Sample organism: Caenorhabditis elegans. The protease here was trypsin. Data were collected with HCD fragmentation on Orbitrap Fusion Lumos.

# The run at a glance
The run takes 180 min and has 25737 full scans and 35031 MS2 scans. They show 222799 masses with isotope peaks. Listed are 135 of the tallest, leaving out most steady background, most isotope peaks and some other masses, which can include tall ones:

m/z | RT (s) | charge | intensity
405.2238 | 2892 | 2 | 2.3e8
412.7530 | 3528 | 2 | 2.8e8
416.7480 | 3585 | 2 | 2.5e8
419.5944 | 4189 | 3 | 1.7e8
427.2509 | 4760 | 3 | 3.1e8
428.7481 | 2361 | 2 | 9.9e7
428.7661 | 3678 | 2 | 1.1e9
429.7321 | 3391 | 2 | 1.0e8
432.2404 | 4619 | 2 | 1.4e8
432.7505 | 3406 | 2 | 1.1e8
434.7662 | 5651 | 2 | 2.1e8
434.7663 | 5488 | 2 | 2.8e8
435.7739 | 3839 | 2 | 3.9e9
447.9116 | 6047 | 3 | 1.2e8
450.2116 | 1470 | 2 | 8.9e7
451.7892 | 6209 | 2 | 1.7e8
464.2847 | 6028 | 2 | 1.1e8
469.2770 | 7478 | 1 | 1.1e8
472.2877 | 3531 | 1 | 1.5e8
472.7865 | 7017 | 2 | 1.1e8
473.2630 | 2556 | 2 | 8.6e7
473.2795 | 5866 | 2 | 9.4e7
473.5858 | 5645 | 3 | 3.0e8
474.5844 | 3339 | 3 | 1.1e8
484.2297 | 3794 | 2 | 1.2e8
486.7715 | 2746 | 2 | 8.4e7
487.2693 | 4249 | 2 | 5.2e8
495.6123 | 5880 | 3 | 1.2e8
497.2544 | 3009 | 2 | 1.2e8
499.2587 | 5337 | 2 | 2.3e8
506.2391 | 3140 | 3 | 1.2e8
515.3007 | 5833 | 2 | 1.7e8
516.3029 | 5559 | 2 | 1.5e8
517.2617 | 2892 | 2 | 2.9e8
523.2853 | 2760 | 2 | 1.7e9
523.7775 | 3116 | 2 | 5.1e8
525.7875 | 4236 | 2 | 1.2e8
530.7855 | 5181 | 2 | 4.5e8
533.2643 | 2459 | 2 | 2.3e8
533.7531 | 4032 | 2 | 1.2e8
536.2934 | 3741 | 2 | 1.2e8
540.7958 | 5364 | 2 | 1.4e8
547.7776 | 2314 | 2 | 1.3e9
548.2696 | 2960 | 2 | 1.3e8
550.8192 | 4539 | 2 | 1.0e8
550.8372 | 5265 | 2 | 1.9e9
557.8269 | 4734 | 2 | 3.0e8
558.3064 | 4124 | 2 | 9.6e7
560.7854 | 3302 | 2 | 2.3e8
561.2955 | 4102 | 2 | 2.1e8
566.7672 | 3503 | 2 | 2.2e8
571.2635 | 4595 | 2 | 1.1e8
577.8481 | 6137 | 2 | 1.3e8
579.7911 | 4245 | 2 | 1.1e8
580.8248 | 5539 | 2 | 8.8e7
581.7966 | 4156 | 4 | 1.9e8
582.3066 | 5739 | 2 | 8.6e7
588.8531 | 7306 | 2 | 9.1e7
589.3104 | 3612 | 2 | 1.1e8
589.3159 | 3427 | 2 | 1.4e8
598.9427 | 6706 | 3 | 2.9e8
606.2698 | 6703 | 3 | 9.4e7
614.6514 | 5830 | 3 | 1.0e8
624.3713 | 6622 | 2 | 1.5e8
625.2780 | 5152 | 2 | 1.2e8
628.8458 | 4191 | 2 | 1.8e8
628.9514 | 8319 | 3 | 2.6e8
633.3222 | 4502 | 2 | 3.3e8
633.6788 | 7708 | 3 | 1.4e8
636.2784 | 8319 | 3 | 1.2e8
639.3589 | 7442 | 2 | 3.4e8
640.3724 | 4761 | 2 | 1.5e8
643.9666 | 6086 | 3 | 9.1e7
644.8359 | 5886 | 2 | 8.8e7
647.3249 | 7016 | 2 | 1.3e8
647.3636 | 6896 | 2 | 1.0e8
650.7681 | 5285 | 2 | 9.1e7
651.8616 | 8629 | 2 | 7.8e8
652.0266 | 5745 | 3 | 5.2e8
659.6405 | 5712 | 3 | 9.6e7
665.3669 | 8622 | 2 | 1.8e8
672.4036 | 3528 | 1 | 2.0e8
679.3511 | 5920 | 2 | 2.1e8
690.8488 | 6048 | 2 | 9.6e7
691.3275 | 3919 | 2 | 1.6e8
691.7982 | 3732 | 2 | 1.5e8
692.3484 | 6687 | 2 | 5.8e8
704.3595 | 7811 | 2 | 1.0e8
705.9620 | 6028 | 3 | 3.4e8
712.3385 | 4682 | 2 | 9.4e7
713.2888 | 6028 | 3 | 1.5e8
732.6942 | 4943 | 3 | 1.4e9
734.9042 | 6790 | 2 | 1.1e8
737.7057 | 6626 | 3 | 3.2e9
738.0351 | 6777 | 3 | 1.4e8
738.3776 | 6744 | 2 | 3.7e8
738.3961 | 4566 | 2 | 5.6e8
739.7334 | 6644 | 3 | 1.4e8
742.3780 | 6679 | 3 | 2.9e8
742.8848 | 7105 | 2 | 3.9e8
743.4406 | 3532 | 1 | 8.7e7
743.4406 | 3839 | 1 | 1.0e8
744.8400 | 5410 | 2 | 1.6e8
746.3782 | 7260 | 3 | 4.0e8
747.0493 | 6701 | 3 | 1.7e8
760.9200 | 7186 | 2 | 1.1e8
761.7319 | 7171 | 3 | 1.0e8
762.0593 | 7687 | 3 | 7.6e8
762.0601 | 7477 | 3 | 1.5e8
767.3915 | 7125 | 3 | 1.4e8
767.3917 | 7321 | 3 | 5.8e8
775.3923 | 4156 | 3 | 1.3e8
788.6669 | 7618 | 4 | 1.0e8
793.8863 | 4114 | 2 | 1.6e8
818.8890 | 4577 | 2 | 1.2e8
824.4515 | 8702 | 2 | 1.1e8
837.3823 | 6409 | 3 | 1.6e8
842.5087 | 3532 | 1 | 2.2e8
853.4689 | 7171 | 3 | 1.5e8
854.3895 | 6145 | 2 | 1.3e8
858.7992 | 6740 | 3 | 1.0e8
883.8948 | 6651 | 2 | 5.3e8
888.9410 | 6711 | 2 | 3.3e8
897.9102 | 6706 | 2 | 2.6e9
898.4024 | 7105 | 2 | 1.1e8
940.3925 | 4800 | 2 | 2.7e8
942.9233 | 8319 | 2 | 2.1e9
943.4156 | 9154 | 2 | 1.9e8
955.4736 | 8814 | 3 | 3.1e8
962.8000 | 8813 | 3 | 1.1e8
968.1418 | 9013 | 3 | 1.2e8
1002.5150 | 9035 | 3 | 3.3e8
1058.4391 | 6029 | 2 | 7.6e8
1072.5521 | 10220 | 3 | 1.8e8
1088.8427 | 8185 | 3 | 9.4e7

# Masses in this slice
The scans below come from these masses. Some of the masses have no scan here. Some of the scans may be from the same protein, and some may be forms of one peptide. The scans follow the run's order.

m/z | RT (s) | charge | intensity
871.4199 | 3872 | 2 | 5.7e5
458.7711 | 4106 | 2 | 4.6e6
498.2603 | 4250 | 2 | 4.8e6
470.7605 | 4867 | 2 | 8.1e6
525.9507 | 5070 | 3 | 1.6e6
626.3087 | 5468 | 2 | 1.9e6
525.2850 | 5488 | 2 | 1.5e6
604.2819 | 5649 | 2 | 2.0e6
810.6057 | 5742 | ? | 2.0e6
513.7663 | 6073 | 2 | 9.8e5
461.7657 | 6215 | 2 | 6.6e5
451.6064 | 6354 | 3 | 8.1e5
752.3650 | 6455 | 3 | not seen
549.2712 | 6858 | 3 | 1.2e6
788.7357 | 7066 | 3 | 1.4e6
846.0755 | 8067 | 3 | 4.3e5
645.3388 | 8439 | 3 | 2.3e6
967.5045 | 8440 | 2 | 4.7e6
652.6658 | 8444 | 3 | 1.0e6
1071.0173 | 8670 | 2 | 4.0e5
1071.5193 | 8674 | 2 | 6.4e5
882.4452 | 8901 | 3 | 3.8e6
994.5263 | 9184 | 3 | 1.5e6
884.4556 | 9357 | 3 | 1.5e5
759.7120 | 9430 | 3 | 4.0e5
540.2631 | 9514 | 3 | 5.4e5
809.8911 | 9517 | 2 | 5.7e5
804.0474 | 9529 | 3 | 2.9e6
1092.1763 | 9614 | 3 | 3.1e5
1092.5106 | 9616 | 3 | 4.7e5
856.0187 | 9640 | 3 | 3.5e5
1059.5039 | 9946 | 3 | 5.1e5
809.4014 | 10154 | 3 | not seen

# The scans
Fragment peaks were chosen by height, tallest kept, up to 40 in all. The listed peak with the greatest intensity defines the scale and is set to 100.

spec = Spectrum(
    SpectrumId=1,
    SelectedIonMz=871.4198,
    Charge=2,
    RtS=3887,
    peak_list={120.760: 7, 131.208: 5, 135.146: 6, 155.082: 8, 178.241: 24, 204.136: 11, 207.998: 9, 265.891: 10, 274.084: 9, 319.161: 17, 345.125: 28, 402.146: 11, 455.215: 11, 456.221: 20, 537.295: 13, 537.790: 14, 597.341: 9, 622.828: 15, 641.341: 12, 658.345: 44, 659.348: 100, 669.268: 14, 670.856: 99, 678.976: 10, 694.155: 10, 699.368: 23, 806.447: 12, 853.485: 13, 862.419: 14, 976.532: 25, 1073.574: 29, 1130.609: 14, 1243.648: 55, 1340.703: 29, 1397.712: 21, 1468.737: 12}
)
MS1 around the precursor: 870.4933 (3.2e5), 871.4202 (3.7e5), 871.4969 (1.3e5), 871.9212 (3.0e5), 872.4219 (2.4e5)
Likeliest peptide: C(cam)P(ox)AGPP(ox)GPP(ox)GPP(ox)GPLGPR, 30%; something else, 70%
Protein: Cuticle collagen 49 (col-49, O44989), if the peptide is right
Peaks accounted for: y8 at 806.447; y10 at 976.532; y11 at 1073.574; y11(2+) at 537.295; y12 at 1130.609; y13 at 1243.648; y14 at 1340.703; y14(2+) at 670.856; y15 at 1397.712; y15(2+) at 699.368; y16 at 1468.737; b2 at 274.084; b3 at 345.125; b4 at 402.146; b7 at 669.268; prec-H2O(2+) at 862.419; internal-GP at 155.082

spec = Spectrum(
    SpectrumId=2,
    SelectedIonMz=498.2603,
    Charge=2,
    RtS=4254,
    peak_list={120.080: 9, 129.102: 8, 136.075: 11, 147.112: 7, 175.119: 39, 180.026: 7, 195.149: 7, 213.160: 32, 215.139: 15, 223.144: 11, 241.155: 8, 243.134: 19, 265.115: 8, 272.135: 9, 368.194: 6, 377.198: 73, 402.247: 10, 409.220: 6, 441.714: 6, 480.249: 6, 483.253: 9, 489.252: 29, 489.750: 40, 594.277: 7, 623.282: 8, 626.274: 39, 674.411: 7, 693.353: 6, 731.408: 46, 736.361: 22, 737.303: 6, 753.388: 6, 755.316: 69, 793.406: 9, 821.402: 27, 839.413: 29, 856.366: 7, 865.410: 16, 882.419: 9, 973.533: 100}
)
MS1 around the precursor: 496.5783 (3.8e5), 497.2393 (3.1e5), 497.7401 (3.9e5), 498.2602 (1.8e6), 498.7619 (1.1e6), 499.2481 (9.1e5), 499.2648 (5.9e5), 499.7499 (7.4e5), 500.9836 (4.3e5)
Likeliest peptide: no peptide assigned

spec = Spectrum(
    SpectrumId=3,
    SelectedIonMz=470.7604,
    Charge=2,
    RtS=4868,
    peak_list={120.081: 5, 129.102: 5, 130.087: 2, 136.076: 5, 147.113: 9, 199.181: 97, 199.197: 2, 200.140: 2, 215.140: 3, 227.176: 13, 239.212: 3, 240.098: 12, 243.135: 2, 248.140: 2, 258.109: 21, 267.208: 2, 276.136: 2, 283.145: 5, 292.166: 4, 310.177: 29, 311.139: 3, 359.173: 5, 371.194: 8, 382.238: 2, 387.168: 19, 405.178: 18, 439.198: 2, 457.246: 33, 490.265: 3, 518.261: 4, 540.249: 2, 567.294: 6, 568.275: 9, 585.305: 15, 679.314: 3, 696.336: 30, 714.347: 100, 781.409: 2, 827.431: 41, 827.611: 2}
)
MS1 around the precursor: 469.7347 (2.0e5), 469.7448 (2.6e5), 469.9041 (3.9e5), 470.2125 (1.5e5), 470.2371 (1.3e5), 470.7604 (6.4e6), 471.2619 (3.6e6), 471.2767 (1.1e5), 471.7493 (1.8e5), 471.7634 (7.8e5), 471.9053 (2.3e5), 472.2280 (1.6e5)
Likeliest peptide: LIEQFYK, 99%
Protein: Vitellogenin-4 (vit-4, P18947)
Peaks accounted for: y1 at 147.113; y2 at 310.177; y3 at 457.246; y4 at 585.305; y5 at 714.347; y6 at 827.431; b2 at 227.176; y1-H2O at 129.102; y1-NH3 at 130.087; y2-H2O at 292.166; y4-H2O at 567.294; y4-NH3 at 568.275; y5-H2O at 696.336; a2 at 199.181; internal-IE-CO at 215.140; internal-EQ-H2O at 240.098; internal-IE at 243.135; internal-QF-CO at 248.140; internal-EQ at 258.109; internal-QF at 276.136; internal-FY-CO at 283.145; internal-FY at 311.139; internal-IEQ at 371.194; internal-EQF-H2O at 387.168; internal-EQF at 405.178; internal-QFY at 439.198; internal-IEQF at 518.261; imm. F at 120.081; imm. Y at 136.076

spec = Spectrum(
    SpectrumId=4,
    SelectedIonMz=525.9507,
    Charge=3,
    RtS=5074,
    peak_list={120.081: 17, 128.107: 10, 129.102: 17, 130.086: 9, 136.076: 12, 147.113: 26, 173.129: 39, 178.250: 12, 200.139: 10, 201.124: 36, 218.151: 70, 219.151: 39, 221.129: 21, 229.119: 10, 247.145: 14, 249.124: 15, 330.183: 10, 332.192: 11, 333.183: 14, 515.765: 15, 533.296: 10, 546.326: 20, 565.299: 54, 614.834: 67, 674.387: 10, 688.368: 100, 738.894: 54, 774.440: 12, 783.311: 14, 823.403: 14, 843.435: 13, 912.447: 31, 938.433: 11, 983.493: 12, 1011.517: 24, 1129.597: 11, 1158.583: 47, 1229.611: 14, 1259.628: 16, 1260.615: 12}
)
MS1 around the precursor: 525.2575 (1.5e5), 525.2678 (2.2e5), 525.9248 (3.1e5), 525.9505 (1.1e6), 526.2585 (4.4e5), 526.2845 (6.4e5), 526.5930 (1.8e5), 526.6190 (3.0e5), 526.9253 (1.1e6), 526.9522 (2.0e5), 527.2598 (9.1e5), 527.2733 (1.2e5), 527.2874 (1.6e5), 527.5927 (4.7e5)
Likeliest peptide: VTFVVERPDSIDAK, 99%
Protein: PDZ domain-containing protein (smz-2, O02063)
Peaks accounted for: y1 at 147.113; y2 at 218.151; y3 at 333.183; y5 at 533.296; y9(2+) at 515.765; y10 at 1129.597; y10(2+) at 565.299; y11(2+) at 614.834; y12(2+) at 688.368; y13(2+) at 738.894; b2 at 201.124; b5 at 546.326; y1-H2O at 129.102; y1-NH3 at 130.086; y2-H2O at 200.139; b3-H2O at 330.183; a2 at 173.129; internal-FV-CO at 219.151; internal-TF-CO at 221.129; internal-VE at 229.119; internal-FV at 247.145; internal-TF at 249.124; imm. F at 120.081

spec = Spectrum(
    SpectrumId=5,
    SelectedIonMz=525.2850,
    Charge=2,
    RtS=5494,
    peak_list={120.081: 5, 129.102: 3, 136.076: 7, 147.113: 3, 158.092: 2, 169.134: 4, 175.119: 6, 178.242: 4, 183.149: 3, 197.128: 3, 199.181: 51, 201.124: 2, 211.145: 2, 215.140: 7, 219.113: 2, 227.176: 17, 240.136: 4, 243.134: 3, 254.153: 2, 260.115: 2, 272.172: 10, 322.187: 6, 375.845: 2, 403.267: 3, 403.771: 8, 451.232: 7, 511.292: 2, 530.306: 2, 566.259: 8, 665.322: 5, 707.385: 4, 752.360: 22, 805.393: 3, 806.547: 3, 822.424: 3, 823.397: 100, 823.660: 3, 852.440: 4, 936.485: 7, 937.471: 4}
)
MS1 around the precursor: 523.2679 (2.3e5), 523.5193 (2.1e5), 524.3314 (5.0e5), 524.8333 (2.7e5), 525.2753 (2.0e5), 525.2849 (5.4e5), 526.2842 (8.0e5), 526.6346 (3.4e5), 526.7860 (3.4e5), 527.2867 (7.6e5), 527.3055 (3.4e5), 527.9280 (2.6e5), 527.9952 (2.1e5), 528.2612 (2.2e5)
Likeliest peptide: LIASVDEFR, 99%
Protein: N-acyl-aliphatic-L-amino acid amidohydrolase (C06A6.4, Q5WRS4)
Peaks accounted for: y1 at 175.119; y2 at 322.187; y3 at 451.232; y4 at 566.259; y5 at 665.322; y6 at 752.360; y7 at 823.397; y8 at 936.485; b2 at 227.176; y1-NH3 at 158.092; y7-H2O at 805.393; a2 at 199.181; imm. F at 120.081

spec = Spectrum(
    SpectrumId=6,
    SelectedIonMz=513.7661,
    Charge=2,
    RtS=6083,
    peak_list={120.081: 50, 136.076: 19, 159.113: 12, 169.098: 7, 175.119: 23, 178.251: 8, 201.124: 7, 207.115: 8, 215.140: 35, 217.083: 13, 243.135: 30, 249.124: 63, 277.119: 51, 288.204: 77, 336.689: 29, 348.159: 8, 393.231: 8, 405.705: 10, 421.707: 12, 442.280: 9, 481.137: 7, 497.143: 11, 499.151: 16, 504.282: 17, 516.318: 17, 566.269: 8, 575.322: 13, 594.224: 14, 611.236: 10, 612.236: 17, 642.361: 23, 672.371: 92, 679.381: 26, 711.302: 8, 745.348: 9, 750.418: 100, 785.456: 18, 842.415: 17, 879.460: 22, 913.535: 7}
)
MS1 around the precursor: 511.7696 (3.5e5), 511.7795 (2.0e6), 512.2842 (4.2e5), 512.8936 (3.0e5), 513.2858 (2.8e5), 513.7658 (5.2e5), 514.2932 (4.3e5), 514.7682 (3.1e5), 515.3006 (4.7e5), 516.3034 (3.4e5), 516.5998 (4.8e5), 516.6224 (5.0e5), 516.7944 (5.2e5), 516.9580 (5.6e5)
Likeliest peptide: FEAYIDIR, 99%
Protein: N-acyl-aliphatic-L-amino acid amidohydrolase (C06A6.4, Q5WRS4)
Peaks accounted for: y1 at 175.119; y2 at 288.204; y4 at 516.318; y5 at 679.381; y6 at 750.418; y7 at 879.460; b2 at 277.119; b3 at 348.159; a2 at 249.124; imm. F at 120.081; imm. Y at 136.076

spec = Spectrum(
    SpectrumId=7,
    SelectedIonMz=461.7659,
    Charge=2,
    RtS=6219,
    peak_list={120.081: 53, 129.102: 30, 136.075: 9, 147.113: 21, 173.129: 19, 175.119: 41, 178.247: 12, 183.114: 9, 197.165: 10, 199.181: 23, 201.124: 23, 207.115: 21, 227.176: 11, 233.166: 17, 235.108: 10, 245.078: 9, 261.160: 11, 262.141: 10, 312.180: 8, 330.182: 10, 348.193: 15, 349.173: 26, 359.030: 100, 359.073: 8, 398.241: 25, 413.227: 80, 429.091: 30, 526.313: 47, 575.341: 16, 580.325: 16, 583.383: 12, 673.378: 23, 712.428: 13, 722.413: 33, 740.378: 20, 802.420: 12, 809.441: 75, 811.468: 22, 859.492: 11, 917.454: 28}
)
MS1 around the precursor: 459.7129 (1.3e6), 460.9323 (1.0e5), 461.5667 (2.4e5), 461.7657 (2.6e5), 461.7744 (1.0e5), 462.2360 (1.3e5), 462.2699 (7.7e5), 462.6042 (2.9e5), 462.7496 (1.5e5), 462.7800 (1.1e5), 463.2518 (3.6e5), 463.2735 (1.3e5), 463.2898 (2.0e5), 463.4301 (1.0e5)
Likeliest peptide: ISFLLSDK, 99%
Protein: Probable phospholipid-transporting ATPase tat-5 (tat-5, G5EBH1)
Peaks accounted for: y1 at 147.113; y2 at 262.141; y3 at 349.173; y5 at 575.341; y6 at 722.413; y7 at 809.441; b2 at 201.124; b3 at 348.193; y1-H2O at 129.102; b2-H2O at 183.114; b3-H2O at 330.182; a2 at 173.129; imm. F at 120.081
Probable co-eluting peptide: KLLIDEFITHR (3+, m/z 462.27): y1 at 175.119; y2 at 312.180; y3 at 413.227; y4 at 526.313; b5 at 583.383; y5 at 673.378; b6 at 712.428; y6 at 802.420; b7 at 859.492; y7 at 917.454

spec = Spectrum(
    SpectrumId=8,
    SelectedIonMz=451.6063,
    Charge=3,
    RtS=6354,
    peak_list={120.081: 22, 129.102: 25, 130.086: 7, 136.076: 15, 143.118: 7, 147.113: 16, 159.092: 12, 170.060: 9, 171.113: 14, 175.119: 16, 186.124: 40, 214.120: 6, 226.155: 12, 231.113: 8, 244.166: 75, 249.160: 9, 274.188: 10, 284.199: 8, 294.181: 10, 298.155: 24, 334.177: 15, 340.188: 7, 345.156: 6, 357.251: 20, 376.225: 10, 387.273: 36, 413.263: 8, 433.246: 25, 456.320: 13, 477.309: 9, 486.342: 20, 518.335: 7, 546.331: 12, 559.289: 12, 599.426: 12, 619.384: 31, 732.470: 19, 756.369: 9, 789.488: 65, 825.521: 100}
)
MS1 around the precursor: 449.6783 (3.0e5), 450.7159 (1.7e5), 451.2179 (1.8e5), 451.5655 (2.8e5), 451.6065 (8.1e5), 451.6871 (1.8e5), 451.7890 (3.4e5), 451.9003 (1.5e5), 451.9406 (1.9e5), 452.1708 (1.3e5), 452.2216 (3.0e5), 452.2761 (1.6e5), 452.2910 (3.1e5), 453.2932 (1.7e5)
Likeliest peptide: NVWKPELVLVR, 99%
Protein: Actin-related protein 2/3 complex subunit (arx-3, A0A3P6PCS5)
Peaks accounted for: y1 at 175.119; y2 at 274.188; y3 at 387.273; y4 at 486.342; y5 at 599.426; y7 at 825.521; y7(2+) at 413.263; y8(2+) at 477.309; b2 at 214.120; a2 at 186.124; internal-PEL at 340.188; imm. W at 159.092
Probable co-eluting peptide: LGLYVLPK (2+, m/z 451.79): y1 at 147.113; b2 at 171.113; y2 at 244.166; b3 at 284.199; y3 at 357.251; y4 at 456.320; b5 at 546.331; y5 at 619.384; y6 at 732.470; y7 at 789.488

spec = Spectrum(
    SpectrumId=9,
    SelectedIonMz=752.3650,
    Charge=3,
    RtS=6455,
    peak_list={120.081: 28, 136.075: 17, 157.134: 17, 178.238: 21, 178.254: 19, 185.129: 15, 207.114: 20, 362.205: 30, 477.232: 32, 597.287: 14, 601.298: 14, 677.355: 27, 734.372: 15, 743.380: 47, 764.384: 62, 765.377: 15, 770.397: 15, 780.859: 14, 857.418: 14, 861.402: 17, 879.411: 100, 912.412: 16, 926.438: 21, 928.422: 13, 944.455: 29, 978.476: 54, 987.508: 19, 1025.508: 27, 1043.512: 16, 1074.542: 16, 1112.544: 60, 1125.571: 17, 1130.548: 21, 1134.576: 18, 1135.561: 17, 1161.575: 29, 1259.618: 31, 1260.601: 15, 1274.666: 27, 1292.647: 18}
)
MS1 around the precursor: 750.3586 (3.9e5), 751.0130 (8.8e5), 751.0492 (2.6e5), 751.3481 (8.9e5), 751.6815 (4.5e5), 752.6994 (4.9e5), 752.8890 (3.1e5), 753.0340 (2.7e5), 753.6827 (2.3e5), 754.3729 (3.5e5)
Likeliest peptide: LAFVSHDSSVSFVDSTVDSQK, 99%
Protein: Actin-related protein 2/3 complex subunit (arx-3, A0A3P6PCS5)
Peaks accounted for: y3 at 362.205; y4 at 477.232; y6 at 677.355; y7 at 764.384; y8 at 879.411; y9 at 978.476; b2 at 185.129; b7 at 770.397; b8 at 857.418; b9 at 944.455; b10 at 1043.512; b11 at 1130.548; y8-H2O at 861.402; b9-H2O at 926.438; b10-H2O at 1025.508; b11-H2O at 1112.544; b12-H2O at 1259.618; b15-H2O(2+) at 780.859; a2 at 157.134; imm. F at 120.081

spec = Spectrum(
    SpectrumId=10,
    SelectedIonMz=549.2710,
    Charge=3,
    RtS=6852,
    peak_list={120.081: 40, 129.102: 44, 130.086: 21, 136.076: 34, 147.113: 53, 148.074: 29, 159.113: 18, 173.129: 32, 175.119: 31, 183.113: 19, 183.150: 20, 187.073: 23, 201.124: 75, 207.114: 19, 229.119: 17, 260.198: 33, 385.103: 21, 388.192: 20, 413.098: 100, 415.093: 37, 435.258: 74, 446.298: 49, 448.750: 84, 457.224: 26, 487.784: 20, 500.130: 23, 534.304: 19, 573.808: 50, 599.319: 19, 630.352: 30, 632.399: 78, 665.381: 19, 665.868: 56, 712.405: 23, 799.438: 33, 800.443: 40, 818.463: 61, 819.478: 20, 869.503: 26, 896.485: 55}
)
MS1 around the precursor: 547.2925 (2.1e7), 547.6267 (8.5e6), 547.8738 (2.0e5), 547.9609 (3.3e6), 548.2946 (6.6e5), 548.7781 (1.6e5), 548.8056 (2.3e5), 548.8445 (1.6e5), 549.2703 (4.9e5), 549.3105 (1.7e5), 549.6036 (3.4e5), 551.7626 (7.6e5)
Likeliest peptide: no reliable match

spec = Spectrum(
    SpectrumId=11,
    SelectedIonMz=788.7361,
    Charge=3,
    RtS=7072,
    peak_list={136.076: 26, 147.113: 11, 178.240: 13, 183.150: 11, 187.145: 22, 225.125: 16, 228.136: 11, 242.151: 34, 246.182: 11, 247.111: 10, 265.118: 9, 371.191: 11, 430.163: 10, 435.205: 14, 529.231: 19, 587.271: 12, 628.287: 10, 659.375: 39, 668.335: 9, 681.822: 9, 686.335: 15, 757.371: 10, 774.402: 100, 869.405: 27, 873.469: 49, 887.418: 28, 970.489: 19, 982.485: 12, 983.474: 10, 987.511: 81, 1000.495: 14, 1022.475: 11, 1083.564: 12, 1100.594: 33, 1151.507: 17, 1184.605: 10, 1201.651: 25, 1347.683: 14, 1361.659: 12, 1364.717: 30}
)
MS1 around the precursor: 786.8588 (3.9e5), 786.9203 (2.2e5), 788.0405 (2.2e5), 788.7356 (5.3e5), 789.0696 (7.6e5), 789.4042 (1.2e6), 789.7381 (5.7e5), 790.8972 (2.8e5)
Likeliest peptide: LQESEVNSIYTLNVN(deam)GQEVVK, 99%
Protein: Vitellogenin-4 (vit-4, P18947)
Peaks accounted for: y1 at 147.113; y2 at 246.182; y6 at 659.375; y7 at 774.402; y8 at 873.469; y9 at 987.511; y10 at 1100.594; y11 at 1201.651; y12 at 1364.717; b2 at 242.151; b3 at 371.191; b5 at 587.271; b6 at 686.335; b8 at 887.418; b9 at 1000.495; y7-NH3 at 757.371; y9-NH3 at 970.489; y10-NH3 at 1083.564; y11-NH3 at 1184.605; y12-NH3 at 1347.683; b2-NH3 at 225.125; b6-H2O at 668.335; b8-H2O at 869.405; b9-H2O at 982.485; b9-NH3 at 983.474; internal-LN at 228.136; internal-YT-H2O at 247.111; internal-YT at 265.118; imm. Y at 136.076

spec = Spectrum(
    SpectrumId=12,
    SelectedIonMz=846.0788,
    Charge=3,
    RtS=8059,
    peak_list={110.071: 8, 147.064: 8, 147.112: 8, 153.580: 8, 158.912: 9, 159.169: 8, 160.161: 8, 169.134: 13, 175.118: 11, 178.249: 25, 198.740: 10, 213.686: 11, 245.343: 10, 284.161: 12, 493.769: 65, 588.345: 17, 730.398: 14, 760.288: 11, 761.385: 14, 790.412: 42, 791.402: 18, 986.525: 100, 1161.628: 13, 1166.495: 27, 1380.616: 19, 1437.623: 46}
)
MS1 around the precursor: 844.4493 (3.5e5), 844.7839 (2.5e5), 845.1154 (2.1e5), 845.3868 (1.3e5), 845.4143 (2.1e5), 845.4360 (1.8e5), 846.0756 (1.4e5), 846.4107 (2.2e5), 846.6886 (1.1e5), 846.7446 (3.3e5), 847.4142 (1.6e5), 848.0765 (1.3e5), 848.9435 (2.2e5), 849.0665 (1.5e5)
Likeliest peptide: C(pyrocam)LVLGDHLC(cam)DVDGIPVSDKDVAR, 35%; something else, 65%
Protein: PDZ domain-containing protein (smz-2, O02063), if the peptide is right
Peaks accounted for: y1 at 175.118; y5 at 588.345; y7 at 790.412; y9 at 986.525; y9(2+) at 493.769; b10 at 1166.495; b12 at 1380.616; b13 at 1437.623; internal-PVS at 284.161; imm. H at 110.071

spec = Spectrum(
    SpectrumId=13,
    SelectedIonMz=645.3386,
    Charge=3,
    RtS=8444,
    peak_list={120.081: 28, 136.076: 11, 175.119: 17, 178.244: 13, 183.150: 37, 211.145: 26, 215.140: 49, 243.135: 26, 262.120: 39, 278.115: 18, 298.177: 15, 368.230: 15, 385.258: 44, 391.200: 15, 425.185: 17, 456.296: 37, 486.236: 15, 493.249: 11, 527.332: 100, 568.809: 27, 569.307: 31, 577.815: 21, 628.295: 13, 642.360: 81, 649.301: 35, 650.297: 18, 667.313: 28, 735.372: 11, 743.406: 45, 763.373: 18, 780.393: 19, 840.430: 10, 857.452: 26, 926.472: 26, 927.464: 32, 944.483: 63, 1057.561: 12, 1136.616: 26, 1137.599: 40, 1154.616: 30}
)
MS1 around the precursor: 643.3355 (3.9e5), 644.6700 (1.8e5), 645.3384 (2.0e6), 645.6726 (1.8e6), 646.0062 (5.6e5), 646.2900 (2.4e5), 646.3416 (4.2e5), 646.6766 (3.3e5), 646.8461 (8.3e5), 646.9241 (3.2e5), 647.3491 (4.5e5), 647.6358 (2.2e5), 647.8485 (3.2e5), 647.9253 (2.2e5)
Likeliest peptide: ELFNYLPLSNTDAAPIR, 99%
Protein: Propionyl-CoA carboxylase beta chain, mitochondrial (pccb-1, Q20676)
Peaks accounted for: y1 at 175.119; y3 at 385.258; y4 at 456.296; y5 at 527.332; y6 at 642.360; y7 at 743.406; y8 at 857.452; y9 at 944.483; y10 at 1057.561; y11 at 1154.616; y11(2+) at 577.815; b2 at 243.135; b5 at 667.313; b6 at 780.393; y3-NH3 at 368.230; y8-NH3 at 840.430; y9-H2O at 926.472; y9-NH3 at 927.464; y11-H2O at 1136.616; y11-NH3 at 1137.599; y11-H2O(2+) at 568.809; y11-NH3(2+) at 569.307; b4-H2O at 486.236; b5-H2O at 649.301; b6-NH3 at 763.373; a2 at 215.140; internal-LP-CO at 183.150; internal-LP at 211.145; internal-FN at 262.120; internal-NY at 278.115; internal-PLS at 298.177; internal-NYL at 391.200; internal-FNY at 425.185; internal-PLSNTD at 628.295; imm. F at 120.081; imm. Y at 136.076

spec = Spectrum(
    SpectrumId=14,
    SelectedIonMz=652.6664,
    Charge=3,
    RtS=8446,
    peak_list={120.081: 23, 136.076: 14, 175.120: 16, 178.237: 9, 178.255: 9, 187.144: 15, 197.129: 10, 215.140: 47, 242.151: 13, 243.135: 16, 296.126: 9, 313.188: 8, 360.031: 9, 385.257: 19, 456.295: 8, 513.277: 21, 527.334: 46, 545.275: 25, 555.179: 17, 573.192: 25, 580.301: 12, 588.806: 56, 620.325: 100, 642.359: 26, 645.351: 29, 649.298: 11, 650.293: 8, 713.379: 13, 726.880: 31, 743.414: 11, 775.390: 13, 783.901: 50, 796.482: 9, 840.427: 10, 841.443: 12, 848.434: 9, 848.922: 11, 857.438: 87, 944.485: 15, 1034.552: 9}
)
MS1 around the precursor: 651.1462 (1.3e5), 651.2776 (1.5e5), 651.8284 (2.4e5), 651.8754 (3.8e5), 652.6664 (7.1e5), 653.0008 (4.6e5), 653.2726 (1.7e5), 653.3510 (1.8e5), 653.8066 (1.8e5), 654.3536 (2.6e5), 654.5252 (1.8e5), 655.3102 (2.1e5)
Likeliest peptide: unidentified

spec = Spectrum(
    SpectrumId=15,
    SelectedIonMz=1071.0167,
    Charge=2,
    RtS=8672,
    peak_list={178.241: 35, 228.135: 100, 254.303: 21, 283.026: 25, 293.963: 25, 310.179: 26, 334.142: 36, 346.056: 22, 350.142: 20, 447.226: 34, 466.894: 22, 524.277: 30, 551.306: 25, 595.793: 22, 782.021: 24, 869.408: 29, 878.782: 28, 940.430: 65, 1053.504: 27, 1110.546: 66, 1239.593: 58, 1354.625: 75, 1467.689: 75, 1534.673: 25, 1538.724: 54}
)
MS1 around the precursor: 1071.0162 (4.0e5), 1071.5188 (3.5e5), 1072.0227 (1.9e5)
Likeliest peptide: LNIDFALDEGIATEDDVYK, 99%
Protein: N-acyl-aliphatic-L-amino acid amidohydrolase (C06A6.4, Q5WRS4)
Peaks accounted for: y2 at 310.179; y4 at 524.277; y7 at 869.408; y8 at 940.430; y9 at 1053.504; y10 at 1110.546; y11 at 1239.593; y12 at 1354.625; y13 at 1467.689; y14 at 1538.724; b2 at 228.135; internal-DFA at 334.142; internal-IDFA at 447.226

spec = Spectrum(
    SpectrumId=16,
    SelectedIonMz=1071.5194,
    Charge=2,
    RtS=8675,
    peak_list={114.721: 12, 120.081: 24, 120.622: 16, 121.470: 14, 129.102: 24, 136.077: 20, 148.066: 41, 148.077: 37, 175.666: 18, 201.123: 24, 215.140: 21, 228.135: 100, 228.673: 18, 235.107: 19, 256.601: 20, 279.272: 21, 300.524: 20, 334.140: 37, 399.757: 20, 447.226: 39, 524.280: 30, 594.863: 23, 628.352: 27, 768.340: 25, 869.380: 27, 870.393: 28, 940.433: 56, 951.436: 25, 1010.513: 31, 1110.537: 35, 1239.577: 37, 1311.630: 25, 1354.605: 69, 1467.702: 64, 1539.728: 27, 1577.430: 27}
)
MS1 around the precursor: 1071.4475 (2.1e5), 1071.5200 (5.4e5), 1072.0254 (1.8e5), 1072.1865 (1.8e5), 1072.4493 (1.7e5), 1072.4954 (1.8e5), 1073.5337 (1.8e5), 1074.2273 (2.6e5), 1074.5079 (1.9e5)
Likeliest peptide: LNIDFALDEGIATEDDVYK via the M+1 peak, 99%
Protein: N-acyl-aliphatic-L-amino acid amidohydrolase (C06A6.4, Q5WRS4)
Peaks accounted for: y4 at 524.280; y6 at 768.340; y7 at 869.380; y8 at 940.433; y10 at 1110.537; y11 at 1239.577; y12 at 1354.605; y13 at 1467.702; b2 at 228.135; y1-H2O at 129.102; internal-DFA at 334.140; internal-IDFA at 447.226; imm. F at 120.081; imm. Y at 136.077

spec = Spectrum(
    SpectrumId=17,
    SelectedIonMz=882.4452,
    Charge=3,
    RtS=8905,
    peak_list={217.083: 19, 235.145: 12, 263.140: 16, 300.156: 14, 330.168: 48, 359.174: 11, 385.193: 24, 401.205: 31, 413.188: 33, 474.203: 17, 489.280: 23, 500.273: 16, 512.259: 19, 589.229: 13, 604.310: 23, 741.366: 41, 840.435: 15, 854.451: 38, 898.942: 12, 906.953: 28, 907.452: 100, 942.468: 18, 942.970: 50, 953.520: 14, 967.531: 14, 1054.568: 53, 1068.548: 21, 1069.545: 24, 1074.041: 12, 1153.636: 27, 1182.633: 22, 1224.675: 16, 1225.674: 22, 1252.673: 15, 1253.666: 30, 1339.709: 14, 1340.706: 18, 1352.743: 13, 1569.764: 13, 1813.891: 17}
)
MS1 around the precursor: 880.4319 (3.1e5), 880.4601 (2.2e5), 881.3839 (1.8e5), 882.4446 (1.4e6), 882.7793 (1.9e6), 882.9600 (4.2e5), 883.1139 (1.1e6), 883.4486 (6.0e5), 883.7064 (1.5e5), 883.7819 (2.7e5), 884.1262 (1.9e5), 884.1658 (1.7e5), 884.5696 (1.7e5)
Likeliest peptide: TDLAVYVAPFNDDAVSILHDVNTR, 99%
Protein: Nicalin (nra-2, A5JYX8)
Peaks accounted for: y4 at 489.280; y5 at 604.310; y6 at 741.366; y7 at 854.451; y8 at 967.531; y9 at 1054.568; y10 at 1153.636; y11 at 1224.675; y12 at 1339.709; y16(2+) at 906.953; y17(2+) at 942.468; b2 at 217.083; b3 at 330.168; b4 at 401.205; b5 at 500.273; internal-VY-CO at 235.145; internal-VY at 263.140; internal-DLA at 300.156; internal-PFN at 359.174; internal-PFND at 474.203; internal-PFNDD at 589.229; y11 iso1 at 1225.674; y12 iso1 at 1340.706

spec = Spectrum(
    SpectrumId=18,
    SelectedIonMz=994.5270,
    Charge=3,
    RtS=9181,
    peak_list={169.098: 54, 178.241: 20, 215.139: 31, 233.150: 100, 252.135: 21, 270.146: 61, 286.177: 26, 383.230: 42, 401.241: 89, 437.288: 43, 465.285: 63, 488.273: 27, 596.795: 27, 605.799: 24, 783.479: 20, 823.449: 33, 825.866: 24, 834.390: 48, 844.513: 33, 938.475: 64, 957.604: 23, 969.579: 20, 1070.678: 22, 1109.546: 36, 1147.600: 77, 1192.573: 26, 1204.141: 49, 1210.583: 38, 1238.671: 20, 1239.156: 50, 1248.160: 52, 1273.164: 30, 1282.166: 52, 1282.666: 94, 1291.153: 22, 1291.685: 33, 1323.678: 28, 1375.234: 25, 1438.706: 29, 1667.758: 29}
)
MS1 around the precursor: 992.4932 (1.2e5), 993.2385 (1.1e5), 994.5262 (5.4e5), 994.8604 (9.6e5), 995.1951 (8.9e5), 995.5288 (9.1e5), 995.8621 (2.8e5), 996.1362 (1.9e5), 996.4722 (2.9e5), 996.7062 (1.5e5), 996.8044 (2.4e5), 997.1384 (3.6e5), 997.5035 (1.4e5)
Likeliest peptide: no peptide assigned

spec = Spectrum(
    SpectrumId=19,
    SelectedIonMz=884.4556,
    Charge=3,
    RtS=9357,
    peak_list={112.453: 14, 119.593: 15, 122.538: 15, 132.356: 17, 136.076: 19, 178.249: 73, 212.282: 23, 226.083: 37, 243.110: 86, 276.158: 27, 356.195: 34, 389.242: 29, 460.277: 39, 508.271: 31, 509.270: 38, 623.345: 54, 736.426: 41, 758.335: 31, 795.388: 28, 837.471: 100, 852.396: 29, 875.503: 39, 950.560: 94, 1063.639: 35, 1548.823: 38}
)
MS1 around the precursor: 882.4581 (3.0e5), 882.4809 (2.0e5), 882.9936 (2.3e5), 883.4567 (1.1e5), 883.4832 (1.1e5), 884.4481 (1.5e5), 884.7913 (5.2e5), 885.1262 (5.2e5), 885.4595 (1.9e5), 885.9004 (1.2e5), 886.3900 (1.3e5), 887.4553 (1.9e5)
Likeliest peptide: NQLDGTEFVVGGENQLLTLYAIEK, 99%
Protein: Ribosome biogenesis protein WDR12 homolog (wdr-12, P91343)
Peaks accounted for: y2 at 276.158; y3 at 389.242; y4 at 460.277; y5 at 623.345; y6 at 736.426; y7 at 837.471; y8 at 950.560; y9 at 1063.639; y14 at 1548.823; b2 at 243.110; b3 at 356.195; b7 at 758.335; b2-NH3 at 226.083; imm. Y at 136.076

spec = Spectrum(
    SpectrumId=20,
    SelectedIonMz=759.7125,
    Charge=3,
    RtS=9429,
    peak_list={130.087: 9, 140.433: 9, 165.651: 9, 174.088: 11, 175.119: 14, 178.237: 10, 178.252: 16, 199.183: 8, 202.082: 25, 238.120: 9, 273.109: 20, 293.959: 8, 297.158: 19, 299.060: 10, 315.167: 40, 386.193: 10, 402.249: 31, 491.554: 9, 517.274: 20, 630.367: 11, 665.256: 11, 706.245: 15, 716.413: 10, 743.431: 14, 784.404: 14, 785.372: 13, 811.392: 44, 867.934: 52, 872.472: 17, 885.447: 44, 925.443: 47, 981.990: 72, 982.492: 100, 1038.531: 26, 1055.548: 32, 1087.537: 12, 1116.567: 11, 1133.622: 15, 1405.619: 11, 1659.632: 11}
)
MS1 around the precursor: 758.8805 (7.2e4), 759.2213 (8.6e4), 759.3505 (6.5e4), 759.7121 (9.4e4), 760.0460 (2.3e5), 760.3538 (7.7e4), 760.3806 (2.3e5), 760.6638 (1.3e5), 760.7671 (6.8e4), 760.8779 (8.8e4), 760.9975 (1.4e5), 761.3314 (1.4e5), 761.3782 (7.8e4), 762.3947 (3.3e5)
Likeliest peptide: NSILDLPSALDEDELIDNIR plus a sodium ion in place of a proton (+21.982 Da), site not determined, 90%
Protein: Nicalin (nra-2, A5JYX8)
Peaks accounted for: y1 at 175.119; y3 at 402.249; y4 at 517.274; y5 at 630.367; y6 at 743.431; y7 at 872.472; y9 at 1116.567; y14(2+) at 811.392; y15(2+) at 867.934; y16(2+) at 925.443; y17(2+) at 981.990; y18(2+) at 1038.531; b2 at 202.082; b3 at 315.167; b3-H2O at 297.158; a2 at 174.088; y17(2+) iso1 at 982.492

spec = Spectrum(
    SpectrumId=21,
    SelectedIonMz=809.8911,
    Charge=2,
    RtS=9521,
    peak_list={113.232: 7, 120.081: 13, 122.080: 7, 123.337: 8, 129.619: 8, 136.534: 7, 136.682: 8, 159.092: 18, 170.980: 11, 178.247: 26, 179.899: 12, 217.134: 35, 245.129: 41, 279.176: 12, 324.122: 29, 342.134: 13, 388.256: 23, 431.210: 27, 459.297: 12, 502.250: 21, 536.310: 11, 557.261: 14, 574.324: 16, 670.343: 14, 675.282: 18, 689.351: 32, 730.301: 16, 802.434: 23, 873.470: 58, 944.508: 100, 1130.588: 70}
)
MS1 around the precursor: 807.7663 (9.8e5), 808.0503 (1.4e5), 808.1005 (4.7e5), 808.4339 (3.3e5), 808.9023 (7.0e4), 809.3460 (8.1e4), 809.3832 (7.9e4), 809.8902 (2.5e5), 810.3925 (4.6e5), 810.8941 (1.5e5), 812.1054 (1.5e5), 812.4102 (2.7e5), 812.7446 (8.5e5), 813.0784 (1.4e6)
Likeliest peptide: EDPFWAAIDDALQK, 99%
Protein: N-acyl-aliphatic-L-amino acid amidohydrolase (C06A6.4, Q5WRS4)
Peaks accounted for: y3 at 388.256; y4 at 459.297; y5 at 574.324; y6 at 689.351; y7 at 802.434; y8 at 873.470; y9 at 944.508; y10 at 1130.588; b3 at 342.134; b5 at 675.282; b3-H2O at 324.122; internal-PF-CO at 217.134; internal-PF at 245.129; internal-PFW at 431.210; internal-PFWA at 502.250; imm. F at 120.081; imm. W at 159.092

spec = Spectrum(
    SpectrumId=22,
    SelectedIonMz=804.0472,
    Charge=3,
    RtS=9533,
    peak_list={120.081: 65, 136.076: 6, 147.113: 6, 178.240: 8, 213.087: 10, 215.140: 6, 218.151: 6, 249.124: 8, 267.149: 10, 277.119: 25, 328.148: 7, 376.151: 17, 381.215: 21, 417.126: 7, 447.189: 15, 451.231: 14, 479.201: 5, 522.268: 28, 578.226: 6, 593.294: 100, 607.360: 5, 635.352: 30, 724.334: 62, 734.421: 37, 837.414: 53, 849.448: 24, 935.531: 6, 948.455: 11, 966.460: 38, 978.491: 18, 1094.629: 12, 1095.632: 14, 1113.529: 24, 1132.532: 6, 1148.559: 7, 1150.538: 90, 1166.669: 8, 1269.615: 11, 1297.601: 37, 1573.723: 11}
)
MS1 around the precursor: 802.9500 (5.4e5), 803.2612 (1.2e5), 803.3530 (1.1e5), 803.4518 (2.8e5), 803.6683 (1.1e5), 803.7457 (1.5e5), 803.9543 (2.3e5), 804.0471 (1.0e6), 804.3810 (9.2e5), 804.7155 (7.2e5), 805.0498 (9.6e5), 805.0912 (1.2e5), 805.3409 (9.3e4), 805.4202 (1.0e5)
Likeliest peptide: DVVHALVDEGDFFEIMPDYAK, 99%
Protein: Propionyl-CoA carboxylase beta chain, mitochondrial (pccb-1, Q20676)
Peaks accounted for: y1 at 147.113; y2 at 218.151; y3 at 381.215; y5 at 593.294; y6 at 724.334; y7 at 837.414; y8 at 966.460; y9 at 1113.529; b4 at 451.231; b5 at 522.268; b6 at 635.352; b7 at 734.421; b8 at 849.448; b9 at 978.491; b11 at 1150.538; b12 at 1297.601; b14 at 1573.723; y8-H2O at 948.455; a6 at 607.360; a12 at 1269.615; internal-PD at 213.087; internal-FE-CO at 249.124; internal-FE at 277.119; internal-PDY at 376.151; internal-DEGD at 417.126; internal-PDYA at 447.189; imm. F at 120.081; imm. Y at 136.076

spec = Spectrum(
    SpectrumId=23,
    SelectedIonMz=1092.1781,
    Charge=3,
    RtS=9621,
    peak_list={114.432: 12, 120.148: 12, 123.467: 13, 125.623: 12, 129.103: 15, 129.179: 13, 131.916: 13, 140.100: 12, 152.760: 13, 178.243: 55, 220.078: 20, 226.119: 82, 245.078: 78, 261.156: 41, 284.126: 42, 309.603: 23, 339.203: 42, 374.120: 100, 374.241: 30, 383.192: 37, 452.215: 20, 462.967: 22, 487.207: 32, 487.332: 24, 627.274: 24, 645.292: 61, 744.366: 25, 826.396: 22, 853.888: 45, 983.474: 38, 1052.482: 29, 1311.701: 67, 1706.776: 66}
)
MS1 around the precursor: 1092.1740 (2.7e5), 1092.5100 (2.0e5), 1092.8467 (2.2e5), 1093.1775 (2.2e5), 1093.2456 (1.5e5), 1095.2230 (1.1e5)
Likeliest peptide: DEEIPQIPDAVFDVPTGAEC(cam)DDM(ox)NLLLNK, 90%
Protein: Ribosome biogenesis protein WDR12 homolog (wdr-12, P91343)
Peaks accounted for: y2 at 261.156; y3 at 374.241; y4 at 487.332; y15 at 1706.776; y15(2+) at 853.888; b2 at 245.078; b3 at 374.120; b4 at 487.207; y1-H2O at 129.103; internal-PDA at 284.126; internal-IPQ at 339.203; internal-PDAV at 383.192; internal-PDAVFD at 645.292

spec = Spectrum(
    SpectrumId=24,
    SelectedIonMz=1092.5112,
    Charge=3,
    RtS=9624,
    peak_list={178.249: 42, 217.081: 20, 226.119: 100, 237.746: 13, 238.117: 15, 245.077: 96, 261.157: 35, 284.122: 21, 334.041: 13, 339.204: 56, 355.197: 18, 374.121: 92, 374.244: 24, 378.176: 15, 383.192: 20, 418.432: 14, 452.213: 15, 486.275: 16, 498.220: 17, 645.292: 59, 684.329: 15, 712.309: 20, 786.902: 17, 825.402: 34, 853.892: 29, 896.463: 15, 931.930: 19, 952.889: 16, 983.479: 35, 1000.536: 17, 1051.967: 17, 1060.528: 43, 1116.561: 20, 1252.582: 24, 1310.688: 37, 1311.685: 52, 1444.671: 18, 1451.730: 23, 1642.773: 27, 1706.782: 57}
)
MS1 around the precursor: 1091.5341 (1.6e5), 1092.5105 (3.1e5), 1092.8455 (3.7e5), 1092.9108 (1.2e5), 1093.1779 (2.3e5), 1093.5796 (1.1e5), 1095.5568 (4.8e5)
Likeliest peptide: DEEIPQIPDAVFDVPTGAEC(cam)DDM(ox)NLLLNK via the M+1 peak, 85%; something else, 15%
Protein: Ribosome biogenesis protein WDR12 homolog (wdr-12, P91343)
Peaks accounted for: y2 at 261.157; y3 at 374.244; y15 at 1706.782; y15(2+) at 853.892; b2 at 245.077; b3 at 374.121; b7 at 825.402; y13-CH4SO at 1444.671; y15-CH4SO at 1642.773; a2 at 217.081; internal-PDA at 284.122; internal-IPQ at 339.204; internal-VPTG at 355.197; internal-PDAV at 383.192; internal-PDAVFD at 645.292

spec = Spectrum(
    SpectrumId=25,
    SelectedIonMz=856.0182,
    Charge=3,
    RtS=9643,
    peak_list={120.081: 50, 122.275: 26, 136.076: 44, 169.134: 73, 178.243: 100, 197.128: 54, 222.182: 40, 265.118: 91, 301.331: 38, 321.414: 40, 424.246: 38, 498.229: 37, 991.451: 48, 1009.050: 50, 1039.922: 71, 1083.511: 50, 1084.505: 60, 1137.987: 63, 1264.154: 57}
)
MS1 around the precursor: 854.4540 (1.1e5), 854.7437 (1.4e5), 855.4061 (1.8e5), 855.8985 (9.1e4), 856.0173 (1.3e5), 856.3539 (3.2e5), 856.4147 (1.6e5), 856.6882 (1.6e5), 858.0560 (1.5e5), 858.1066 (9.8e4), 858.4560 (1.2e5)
Likeliest peptide: no peptide assigned

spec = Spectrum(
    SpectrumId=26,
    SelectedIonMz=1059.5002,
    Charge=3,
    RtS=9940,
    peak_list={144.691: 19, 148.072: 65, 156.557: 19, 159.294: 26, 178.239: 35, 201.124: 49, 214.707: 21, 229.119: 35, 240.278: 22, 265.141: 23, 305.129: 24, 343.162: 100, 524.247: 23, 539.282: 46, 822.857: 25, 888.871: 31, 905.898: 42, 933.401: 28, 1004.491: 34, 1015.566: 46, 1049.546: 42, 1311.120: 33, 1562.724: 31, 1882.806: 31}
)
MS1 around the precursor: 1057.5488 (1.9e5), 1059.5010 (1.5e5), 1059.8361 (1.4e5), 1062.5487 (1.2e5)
Likeliest peptide: none found

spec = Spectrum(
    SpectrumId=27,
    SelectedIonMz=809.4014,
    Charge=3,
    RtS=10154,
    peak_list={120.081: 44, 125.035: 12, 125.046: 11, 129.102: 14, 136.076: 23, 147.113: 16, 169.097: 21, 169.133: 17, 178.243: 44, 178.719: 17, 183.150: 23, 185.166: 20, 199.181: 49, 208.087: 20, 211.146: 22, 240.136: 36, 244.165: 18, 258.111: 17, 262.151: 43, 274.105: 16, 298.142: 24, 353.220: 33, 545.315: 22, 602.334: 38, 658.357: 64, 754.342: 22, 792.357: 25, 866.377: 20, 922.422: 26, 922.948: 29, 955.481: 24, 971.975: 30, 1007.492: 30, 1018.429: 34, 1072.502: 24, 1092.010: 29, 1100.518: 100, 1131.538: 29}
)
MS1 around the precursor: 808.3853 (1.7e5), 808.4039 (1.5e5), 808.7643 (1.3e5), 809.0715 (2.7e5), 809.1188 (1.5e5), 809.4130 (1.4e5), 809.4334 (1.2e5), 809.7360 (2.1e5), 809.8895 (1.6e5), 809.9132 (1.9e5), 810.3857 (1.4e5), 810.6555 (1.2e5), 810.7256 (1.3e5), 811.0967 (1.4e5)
Likeliest peptide: LIGEAVLGYILDLPESGPSSDSR with a potassium ion in place of a proton (+37.956 Da) (unlocalised), 40%; something else, 60%
Protein: Nicalin (nra-2, A5JYX8), if the peptide is right
Peaks accounted for: y2 at 262.151; y8 at 792.357; y10 at 1018.429; y11 at 1131.538; y17(2+) at 922.422; y18(2+) at 971.975; y19(2+) at 1007.492; y21(2+) at 1100.518; y21-NH3(2+) at 1092.010; a2 at 199.181; internal-GEA at 258.111; internal-ESG at 274.105; imm. Y at 136.076

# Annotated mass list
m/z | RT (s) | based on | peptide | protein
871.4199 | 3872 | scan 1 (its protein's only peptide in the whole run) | C(cam)P(ox)AGPP(ox)GPP(ox)GPP(ox)GPLGPR (only a guess) | col-49, if the peptide is right (rests on one peptide)
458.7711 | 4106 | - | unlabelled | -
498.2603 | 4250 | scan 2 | unlabelled | -
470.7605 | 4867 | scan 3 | LIEQFYK | vit-4
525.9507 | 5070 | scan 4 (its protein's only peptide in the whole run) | VTFVVERPDSIDAK | smz-2 (rests on one peptide)
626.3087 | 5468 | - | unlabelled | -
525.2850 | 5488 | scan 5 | LIASVDEFR | C06A6.4
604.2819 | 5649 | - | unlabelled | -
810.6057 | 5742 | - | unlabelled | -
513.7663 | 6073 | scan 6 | FEAYIDIR | C06A6.4
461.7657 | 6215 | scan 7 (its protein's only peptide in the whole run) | ISFLLSDK | tat-5 (rests on one peptide)
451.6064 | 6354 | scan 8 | NVWKPELVLVR | arx-3
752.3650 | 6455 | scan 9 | LAFVSHDSSVSFVDSTVDSQK | arx-3
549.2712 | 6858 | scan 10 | unlabelled | -
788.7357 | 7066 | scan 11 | LQESEVNSIYTLNVN(deam)GQEVVK | vit-4
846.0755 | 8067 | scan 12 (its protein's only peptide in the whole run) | C(pyrocam)LVLGDHLC(cam)DVDGIPVSDKDVAR (only a guess) | smz-2, if the peptide is right (rests on one peptide)
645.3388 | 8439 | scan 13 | ELFNYLPLSNTDAAPIR | pccb-1
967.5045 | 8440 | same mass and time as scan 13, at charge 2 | ELFNYLPLSNTDAAPIR | pccb-1
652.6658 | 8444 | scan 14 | unlabelled | -
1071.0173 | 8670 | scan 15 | LNIDFALDEGIATEDDVYK | C06A6.4
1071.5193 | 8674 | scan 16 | LNIDFALDEGIATEDDVYK via the M+1 peak | C06A6.4
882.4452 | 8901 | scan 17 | TDLAVYVAPFNDDAVSILHDVNTR | nra-2
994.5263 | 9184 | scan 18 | unlabelled | -
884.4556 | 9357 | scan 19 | NQLDGTEFVVGGENQLLTLYAIEK | wdr-12
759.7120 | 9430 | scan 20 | NSILDLPSALDEDELIDNIR plus a sodium ion in place of a proton (+21.982 Da), site not determined | nra-2
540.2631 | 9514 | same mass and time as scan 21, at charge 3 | EDPFWAAIDDALQK | C06A6.4
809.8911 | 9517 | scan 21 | EDPFWAAIDDALQK | C06A6.4
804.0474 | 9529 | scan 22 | DVVHALVDEGDFFEIMPDYAK | pccb-1
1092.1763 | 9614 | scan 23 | DEEIPQIPDAVFDVPTGAEC(cam)DDM(ox)NLLLNK | wdr-12
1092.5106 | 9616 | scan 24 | DEEIPQIPDAVFDVPTGAEC(cam)DDM(ox)NLLLNK via the M+1 peak | wdr-12
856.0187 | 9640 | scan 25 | unlabelled | -
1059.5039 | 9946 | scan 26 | unlabelled | -
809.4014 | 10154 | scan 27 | LIGEAVLGYILDLPESGPSSDSR, carrying a potassium ion in place of a proton (+37.956 Da) at an undetermined site (only a guess) | nra-2, if the peptide is right

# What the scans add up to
- Scans 3 and 11: 2 peptides of Vitellogenin-4 (vit-4, P18947). These scans cover residues 247-267 and 305-311 of its 1603 residues.
- Scans 5, 6, 15, 16 and 21: 4 peptides of N-acyl-aliphatic-L-amino acid amidohydrolase (C06A6.4, Q5WRS4). These scans cover residues 162-180, 217-225, 264-271 and 329-342 of its 411 residues.
- Scans 8 and 9: 2 peptides of Actin-related protein 2/3 complex subunit (arx-3, A0A3P6PCS5). These scans cover residues 90-100 and 222-242 of its 375 residues.
- Scans 13 and 22: 2 peptides of Propionyl-CoA carboxylase beta chain, mitochondrial (pccb-1, Q20676). These scans cover residues 269-285 and 314-334 of its 536 residues.
- Scans 17 and 20: 2 peptides of Nicalin (nra-2, A5JYX8). These scans cover residues 133-156 and 398-417 of its 563 residues. Scan 27 may belong here too.
- Scans 19, 23 and 24: 2 peptides of Ribosome biogenesis protein WDR12 homolog (wdr-12, P91343). These scans cover residues 29-57 and 175-198 of its 439 residues.